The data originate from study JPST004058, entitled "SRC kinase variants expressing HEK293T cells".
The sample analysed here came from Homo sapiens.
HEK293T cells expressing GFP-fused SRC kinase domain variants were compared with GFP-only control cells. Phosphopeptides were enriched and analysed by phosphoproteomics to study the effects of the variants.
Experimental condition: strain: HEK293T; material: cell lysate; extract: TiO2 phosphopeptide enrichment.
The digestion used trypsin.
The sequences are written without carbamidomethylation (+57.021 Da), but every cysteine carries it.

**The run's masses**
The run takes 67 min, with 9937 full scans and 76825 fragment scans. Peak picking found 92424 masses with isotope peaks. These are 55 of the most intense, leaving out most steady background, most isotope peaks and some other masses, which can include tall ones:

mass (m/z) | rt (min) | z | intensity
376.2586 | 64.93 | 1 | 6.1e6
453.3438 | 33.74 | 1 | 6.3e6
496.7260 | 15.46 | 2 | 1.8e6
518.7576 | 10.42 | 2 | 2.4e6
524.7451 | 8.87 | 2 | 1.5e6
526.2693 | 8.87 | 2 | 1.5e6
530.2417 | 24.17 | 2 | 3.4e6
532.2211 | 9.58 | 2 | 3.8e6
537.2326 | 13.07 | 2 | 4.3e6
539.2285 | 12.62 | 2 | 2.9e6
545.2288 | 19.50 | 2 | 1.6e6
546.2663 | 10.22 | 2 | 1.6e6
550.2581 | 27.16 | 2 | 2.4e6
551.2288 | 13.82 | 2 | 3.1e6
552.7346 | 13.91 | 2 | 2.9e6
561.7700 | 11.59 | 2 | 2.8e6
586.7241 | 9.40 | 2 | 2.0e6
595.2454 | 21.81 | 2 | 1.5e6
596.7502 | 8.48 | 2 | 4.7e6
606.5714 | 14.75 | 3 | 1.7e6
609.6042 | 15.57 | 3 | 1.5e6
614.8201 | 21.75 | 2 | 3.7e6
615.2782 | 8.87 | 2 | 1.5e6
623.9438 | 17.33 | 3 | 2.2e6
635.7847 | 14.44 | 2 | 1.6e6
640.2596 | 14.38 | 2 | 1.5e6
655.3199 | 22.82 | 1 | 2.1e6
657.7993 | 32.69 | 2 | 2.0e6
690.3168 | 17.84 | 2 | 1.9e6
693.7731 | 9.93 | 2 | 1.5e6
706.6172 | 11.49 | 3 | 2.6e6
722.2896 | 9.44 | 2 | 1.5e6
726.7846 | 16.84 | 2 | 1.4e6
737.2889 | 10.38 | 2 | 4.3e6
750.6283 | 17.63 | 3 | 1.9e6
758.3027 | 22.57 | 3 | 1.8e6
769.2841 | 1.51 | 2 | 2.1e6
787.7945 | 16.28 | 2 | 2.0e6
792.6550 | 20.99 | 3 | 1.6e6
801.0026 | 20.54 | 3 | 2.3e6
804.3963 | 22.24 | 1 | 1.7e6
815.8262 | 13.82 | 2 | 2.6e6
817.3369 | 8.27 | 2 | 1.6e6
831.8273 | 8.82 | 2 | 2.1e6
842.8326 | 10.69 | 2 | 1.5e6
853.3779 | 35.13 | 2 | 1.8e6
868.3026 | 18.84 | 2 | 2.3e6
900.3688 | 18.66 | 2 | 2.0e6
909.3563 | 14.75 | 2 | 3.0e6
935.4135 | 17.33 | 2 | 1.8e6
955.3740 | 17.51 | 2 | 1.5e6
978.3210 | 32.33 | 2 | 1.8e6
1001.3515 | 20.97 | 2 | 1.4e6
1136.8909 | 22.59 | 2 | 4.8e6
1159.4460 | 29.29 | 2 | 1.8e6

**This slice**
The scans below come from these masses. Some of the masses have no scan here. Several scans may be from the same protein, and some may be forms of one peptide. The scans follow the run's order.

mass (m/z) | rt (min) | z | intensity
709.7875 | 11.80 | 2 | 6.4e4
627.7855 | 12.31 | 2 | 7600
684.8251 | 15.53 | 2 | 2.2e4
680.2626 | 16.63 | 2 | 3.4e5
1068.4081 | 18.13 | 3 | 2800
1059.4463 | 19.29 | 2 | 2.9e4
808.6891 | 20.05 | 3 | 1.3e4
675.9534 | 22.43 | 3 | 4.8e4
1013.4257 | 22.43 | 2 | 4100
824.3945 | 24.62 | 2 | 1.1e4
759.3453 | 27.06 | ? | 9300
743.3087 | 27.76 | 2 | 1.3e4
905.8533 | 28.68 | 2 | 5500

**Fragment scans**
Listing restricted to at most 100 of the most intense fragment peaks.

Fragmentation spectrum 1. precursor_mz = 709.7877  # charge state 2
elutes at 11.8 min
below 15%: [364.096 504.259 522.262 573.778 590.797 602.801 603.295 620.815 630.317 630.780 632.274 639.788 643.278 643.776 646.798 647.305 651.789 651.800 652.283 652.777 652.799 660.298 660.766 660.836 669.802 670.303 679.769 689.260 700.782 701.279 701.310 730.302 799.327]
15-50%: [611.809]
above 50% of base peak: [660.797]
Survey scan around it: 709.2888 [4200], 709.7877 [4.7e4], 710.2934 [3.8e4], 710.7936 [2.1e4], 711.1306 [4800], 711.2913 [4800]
Suggested sequence: SRY(+79.97)SRS(+79.97)PYSR (confidence 30%) / S(+79.97)RYSRS(+79.97)PYSR (confidence 20%) / SRYS(+79.97)RS(+79.97)PYSR (confidence 5%)
Same sequence; the site is what is uncertain.
Peak labels (first sequence): y4-H2O (504.26) | y4 (522.26) | precursor-H3PO4^2 (660.80) | y5 (689.26) | precursor-H2O^2 (700.78) | precursor-NH3^2 (701.28) | b5 (730.30) | b6-H3PO4 (799.33)

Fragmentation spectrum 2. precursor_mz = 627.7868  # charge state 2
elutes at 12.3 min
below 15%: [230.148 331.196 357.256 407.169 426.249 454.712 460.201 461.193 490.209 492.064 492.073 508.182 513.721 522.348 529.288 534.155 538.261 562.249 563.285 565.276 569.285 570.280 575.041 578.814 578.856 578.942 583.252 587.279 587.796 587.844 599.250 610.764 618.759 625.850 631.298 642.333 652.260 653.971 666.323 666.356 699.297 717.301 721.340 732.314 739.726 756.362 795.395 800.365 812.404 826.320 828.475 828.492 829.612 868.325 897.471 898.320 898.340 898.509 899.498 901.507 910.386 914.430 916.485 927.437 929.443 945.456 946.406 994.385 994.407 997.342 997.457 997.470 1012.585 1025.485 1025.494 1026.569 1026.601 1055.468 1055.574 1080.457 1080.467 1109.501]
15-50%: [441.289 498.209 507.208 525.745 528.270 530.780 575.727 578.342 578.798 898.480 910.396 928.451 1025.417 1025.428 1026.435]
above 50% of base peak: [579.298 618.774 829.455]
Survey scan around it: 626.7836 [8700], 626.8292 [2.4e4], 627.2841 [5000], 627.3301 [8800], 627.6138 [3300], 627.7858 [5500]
Suggested sequence: TKDDEGAT(+79.97)PIK (confidence 99%)
Peak labels: b2 (230.15) | y3 (357.26) | b4 (460.20) | y10-H3PO4^2 (528.27) | y4 (538.26) | precursor-H3PO4^2 (578.80) | precursor-H2O^2 (618.77) | y6 (666.32) | b7-H2O (699.30) | b7 (717.30) | y8-H3PO4 (812.40) | b8 (898.32) | y8 (910.40) | y9-H3PO4 (927.44) | y9 (1025.42)

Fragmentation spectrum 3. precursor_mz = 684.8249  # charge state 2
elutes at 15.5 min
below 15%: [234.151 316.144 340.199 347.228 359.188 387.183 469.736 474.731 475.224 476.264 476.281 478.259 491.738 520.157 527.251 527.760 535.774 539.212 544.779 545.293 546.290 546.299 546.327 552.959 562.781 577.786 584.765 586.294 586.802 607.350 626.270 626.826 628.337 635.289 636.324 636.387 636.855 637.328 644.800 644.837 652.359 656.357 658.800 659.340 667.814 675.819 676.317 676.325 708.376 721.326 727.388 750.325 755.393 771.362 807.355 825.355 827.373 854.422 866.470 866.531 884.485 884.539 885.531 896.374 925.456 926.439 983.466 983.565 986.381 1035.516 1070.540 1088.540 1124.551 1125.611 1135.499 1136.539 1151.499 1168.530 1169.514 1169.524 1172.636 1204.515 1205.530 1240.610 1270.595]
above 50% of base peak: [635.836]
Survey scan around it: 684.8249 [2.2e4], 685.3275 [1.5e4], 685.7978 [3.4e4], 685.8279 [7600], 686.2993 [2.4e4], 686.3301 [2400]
Suggested sequence: VTDAPNKS(+79.97)EISK (confidence 99%)
Peak labels: internal PNK (340.20) | y3 (347.23) | a4 (359.19) | b4 (387.18) | y9-H3PO4^2 (478.26) | y9^2 (527.25) | y10-H3PO4^2 (535.77) | y5-H3PO4 (545.29) | b11-H3PO4^2 (562.78) | y10^2 (584.77) | y11-H3PO4^2 (586.29) | y11^2 (635.29) | precursor-H3PO4^2 (635.84) | precursor-H2O^2 (675.82) | precursor-H2O^2 iso1 (676.32) | precursor-H2O^2 iso1 (676.33) | y6 (771.36) | y8-H3PO4 (884.49) | y10-H3PO4 (1070.54) | b11-H3PO4 (1124.55) | b10 (1135.50) | y10-NH3 (1151.50) | y10 (1168.53) | y10 iso1 (1169.52) | b11-H2O (1204.52)

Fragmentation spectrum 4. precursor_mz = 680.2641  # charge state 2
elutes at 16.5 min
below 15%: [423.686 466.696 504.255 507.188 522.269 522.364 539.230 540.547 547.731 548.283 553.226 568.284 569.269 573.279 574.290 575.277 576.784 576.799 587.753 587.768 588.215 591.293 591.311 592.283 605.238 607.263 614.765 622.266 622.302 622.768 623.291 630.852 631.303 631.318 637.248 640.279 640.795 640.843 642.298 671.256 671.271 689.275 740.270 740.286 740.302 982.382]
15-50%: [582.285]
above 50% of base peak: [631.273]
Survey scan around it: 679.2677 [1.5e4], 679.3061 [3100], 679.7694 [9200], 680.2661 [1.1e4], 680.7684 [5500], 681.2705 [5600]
Suggested sequence: SPYS(+79.97)RS(+79.97)PYSR (confidence 55%) / SPY(+79.97)SRS(+79.97)PYSR (confidence 30%)
Same sequence; the site is what is uncertain.
Peak labels (first sequence): y4-H2O (504.26) | y4 (522.27) | y8-H3PO4^2 (539.23) | b5-H3PO4 (573.28) | y9-H3PO4^2 (587.75) | y8^2 (588.22) | y5-H3PO4 (591.29) | precursor-H3PO4^2 (631.27) | b5 (671.26) | y5 (689.28) | b6-H3PO4 (740.27)

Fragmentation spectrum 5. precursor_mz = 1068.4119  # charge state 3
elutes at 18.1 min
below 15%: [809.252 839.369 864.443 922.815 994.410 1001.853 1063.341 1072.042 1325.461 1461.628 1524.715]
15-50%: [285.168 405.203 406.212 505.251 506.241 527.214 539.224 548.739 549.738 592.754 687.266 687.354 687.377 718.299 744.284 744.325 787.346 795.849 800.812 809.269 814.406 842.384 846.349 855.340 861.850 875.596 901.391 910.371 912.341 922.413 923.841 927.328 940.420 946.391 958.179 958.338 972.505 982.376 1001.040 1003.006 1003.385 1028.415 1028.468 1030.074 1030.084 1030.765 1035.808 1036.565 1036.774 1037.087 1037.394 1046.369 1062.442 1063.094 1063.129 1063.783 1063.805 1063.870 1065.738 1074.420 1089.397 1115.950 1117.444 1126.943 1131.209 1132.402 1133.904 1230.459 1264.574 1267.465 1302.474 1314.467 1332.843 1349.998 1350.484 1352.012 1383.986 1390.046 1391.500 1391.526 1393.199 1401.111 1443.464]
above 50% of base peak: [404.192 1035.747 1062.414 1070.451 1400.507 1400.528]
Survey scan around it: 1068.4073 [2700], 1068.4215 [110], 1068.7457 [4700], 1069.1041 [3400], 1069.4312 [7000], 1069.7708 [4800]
Suggested sequence: no reliable match

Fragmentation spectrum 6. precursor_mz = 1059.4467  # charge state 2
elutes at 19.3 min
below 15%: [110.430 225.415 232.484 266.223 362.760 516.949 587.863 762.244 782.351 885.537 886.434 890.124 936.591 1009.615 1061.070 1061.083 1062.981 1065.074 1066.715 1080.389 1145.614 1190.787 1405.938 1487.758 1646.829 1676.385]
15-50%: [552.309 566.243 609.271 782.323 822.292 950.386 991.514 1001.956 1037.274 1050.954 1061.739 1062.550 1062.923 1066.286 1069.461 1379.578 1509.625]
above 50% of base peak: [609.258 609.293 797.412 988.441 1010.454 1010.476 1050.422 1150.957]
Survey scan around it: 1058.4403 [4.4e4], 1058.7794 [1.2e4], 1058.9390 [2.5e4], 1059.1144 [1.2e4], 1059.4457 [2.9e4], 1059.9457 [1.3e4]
Suggested sequence: RKNS(+79.97)TDLDSAPEDPTS(+79.97)PK (confidence 65%) / RKNS(+79.97)TDLDSAPEDPT(+79.97)SPK (confidence 15%) / RKNST(+79.97)DLDSAPEDPTS(+79.97)PK (confidence 5%)
Same sequence; the site is what is uncertain.
Peak labels (first sequence): b4 (566.24) | y5 (609.26) | b6 (782.32) | y8 (950.39) | precursor-H3PO4^2 (1010.45) | y10-H3PO4 (1010.48) | precursor-H2O^2 (1050.42) | b13 (1509.63)

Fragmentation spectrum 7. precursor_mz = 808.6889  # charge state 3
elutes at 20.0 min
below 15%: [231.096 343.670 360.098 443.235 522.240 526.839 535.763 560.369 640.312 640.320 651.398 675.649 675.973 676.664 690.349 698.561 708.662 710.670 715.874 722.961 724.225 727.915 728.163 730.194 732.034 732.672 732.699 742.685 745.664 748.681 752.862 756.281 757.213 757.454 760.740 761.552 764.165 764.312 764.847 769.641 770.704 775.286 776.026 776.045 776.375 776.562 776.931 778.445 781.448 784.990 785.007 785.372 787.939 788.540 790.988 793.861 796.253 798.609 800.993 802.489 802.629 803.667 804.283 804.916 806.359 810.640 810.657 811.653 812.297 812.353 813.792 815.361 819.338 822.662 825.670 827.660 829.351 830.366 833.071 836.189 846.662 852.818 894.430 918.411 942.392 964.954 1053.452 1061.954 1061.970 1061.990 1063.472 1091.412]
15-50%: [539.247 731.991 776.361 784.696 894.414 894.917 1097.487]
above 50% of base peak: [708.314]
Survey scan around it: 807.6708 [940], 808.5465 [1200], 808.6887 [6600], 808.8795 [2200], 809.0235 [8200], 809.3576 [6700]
Suggested sequence: TEAPGT(+79.97)PEGPEPERPSPGDGNPR (confidence 55%)
Peak labels: b2 (231.10) | y4 (443.24) | b6-H3PO4 (539.25) | y20^3 (708.31) | y21^3 (731.99) | y14^2 (752.86) | precursor-H3PO4^3 (776.03) | y17^2 (894.41) | y17^2 iso1 (894.92) | y20-NH3^2 (1053.45) | y20^2 (1061.97) | y21^2 (1097.49)

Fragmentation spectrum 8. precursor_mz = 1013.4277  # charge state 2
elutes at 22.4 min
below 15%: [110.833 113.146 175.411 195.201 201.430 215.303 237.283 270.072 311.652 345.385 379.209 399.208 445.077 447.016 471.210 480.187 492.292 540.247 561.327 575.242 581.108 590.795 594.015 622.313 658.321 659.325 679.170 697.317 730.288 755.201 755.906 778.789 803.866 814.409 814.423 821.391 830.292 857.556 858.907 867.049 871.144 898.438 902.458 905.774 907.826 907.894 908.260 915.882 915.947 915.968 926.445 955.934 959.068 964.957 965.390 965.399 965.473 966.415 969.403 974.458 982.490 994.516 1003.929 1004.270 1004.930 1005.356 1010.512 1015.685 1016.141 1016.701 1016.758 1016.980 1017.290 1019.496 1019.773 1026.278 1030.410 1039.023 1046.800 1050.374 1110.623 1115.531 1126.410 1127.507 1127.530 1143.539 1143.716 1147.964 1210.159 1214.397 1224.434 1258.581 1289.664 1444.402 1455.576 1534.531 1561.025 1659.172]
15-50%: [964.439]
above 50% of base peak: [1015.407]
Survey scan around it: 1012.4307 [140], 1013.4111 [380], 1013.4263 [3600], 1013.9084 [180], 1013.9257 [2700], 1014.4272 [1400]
Suggested sequence: LHQLS(+79.97)GS(+79.97)DQLESTAHSR (confidence 95%)
Peak labels: b3 (379.21) | y3 (399.21) | b4 (492.29) | y6 (658.32) | y16-H3PO4^2 (907.89) | precursor-H3PO4^2 (964.44) | precursor-NH3^2 (1004.93) | y9-H2O (1010.51) | b9 (1126.41) | y10 (1143.54) | b12 (1455.58) | y13 (1534.53)

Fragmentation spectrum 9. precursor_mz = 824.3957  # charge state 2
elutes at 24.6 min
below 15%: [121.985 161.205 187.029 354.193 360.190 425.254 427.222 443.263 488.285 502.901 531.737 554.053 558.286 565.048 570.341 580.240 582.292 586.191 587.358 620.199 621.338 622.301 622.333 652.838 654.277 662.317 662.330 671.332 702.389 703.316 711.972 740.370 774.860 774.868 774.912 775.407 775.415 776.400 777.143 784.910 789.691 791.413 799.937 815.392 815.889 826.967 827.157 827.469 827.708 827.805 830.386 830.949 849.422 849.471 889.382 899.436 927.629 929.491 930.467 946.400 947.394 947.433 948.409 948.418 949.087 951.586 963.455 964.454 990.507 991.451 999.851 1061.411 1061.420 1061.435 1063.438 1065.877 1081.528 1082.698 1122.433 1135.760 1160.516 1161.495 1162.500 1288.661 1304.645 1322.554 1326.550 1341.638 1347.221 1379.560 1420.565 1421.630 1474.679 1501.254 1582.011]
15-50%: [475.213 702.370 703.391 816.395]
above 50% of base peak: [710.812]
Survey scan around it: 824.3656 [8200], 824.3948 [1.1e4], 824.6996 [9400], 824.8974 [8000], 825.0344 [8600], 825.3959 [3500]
Suggested sequence: VKPYVN(+0.98)GT(+79.97)SPVYSR (confidence 35%)
Peak labels: internal PYV (360.19) | b4 (488.29) | b5 (587.36) | y5 (621.34) | b6 (702.39) | y12^2 (710.81) | y13^2 (774.86) | precursor-H3PO4^2 (775.41) | y7-H3PO4 (791.41) | precursor-H2O^2 (815.39) | precursor-NH3^2 (815.89) | precursor-NH3^2 iso1 (816.40) | y7 (889.38) | y8 (946.40) | y9-H3PO4 (963.46) | y9 (1061.44) | y10 (1160.52) | b12-H3PO4 (1288.66)

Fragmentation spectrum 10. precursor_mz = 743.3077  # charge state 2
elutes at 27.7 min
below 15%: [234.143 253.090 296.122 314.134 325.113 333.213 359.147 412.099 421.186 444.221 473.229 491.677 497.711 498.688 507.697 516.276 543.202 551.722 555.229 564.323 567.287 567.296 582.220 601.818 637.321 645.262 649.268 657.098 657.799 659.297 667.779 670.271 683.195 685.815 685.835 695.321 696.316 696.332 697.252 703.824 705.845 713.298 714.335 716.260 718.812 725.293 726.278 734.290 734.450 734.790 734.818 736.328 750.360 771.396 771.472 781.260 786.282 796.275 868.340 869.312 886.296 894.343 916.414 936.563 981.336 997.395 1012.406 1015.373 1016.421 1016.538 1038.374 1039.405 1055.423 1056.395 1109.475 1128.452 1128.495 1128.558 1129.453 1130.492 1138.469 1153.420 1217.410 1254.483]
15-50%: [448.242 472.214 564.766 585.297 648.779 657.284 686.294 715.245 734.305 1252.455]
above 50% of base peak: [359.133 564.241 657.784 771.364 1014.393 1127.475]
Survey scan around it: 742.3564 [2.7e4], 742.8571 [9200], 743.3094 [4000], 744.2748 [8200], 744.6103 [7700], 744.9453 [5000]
Suggested sequence: DGWLY(+79.97)GEHDVSK (confidence 99%)
Peak labels: y2 (234.14) | y3 (333.21) | b3 (359.13) | a4 (444.22) | y4 (448.24) | b4 (472.21) | y8-H2O^2 (498.69) | y8^2 (507.70) | internal WLY(+79.97) (543.20) | y9-H2O^2 (555.23) | y9^2 (564.24) | y5-H2O (567.29) | y5 (585.30) | y10-NH3^2 (648.78) | y10^2 (657.28) | y6-H2O (696.33) | b5-H2O (697.25) | y6 (714.34) | b5 (715.25) | precursor-H2O^2 (734.31) | precursor-NH3^2 (734.79) | y7 (771.36) | y8 (1014.39) | b8 (1038.37) | y9-H2O (1109.48) | y9 (1127.48) | b9 (1153.42) | b10 (1252.46)

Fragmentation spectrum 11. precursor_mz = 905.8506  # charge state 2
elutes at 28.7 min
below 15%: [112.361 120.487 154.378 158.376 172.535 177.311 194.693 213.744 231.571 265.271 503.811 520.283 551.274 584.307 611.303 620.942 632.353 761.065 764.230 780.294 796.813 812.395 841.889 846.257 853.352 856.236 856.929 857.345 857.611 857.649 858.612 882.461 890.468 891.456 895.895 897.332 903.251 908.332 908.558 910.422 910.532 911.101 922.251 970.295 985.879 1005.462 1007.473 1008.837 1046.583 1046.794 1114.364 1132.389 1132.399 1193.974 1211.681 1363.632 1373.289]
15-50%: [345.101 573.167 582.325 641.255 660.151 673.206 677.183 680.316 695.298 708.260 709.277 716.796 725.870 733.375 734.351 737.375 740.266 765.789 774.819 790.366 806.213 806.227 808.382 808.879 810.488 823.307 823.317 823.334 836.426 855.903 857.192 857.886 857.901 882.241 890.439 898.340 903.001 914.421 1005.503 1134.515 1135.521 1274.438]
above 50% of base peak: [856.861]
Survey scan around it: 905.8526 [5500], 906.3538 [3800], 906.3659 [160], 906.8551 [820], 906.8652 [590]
Suggested sequence: VRKS(+79.97)EPLDES(+79.97)DNDF (confidence 99%)
Peak labels: internal DND (345.10) | b4 (551.27) | b5-H3PO4 (582.33) | y5-NH3 (660.15) | y5 (677.18) | b5 (680.32) | y6-H3PO4 (708.26) | b12-H3PO4^2 (716.80) | b12^2 (765.79) | y6 (806.23) | b13^2 (823.31) | precursor-H3PO4^2 (856.86) | b7 (890.44) | precursor-NH3^2 (897.33) | y7-H2O (903.25) | b8 (1005.46) | y9-NH3 (1114.36) | b9 (1134.52)

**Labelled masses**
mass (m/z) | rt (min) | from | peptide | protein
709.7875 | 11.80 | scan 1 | SRY(+79.97)SRS(+79.97)PYSR (only a guess) | SRSF8, if the peptide is right
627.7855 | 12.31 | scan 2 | TKDDEGAT(+79.97)PIK | USP34
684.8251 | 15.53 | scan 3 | VTDAPNKS(+79.97)EISK | SPAG9
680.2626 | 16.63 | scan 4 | SPYS(+79.97)RS(+79.97)PYSR (site uncertain) | SRSF8
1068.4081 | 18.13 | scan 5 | no label | -
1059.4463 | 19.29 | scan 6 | RKNS(+79.97)TDLDSAPEDPTS(+79.97)PK (site uncertain) | CIC
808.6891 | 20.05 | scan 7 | TEAPGT(+79.97)PEGPEPERPSPGDGNPR (uncertain) | SLC12A7, if the peptide is right
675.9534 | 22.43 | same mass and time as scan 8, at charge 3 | LHQLS(+79.97)GS(+79.97)DQLESTAHSR | SPAG9
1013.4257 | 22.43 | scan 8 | LHQLS(+79.97)GS(+79.97)DQLESTAHSR | SPAG9
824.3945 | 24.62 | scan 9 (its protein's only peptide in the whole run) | VKPYVN(+0.98)GT(+79.97)SPVYSR (only a guess) | IBTK, if the peptide is right (rests on one peptide)
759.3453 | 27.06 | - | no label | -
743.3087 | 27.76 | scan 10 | DGWLY(+79.97)GEHDVSK | BAIAP2L1
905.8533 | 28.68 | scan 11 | VRKS(+79.97)EPLDES(+79.97)DNDF | CLUAP1

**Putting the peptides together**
- Scans 3 and 8: 2 peptides of C-Jun-amino-terminal kinase-interacting protein 4 (SPAG9, O60271). These scans cover residues 179-195 and 304-315 of its 1321 residues.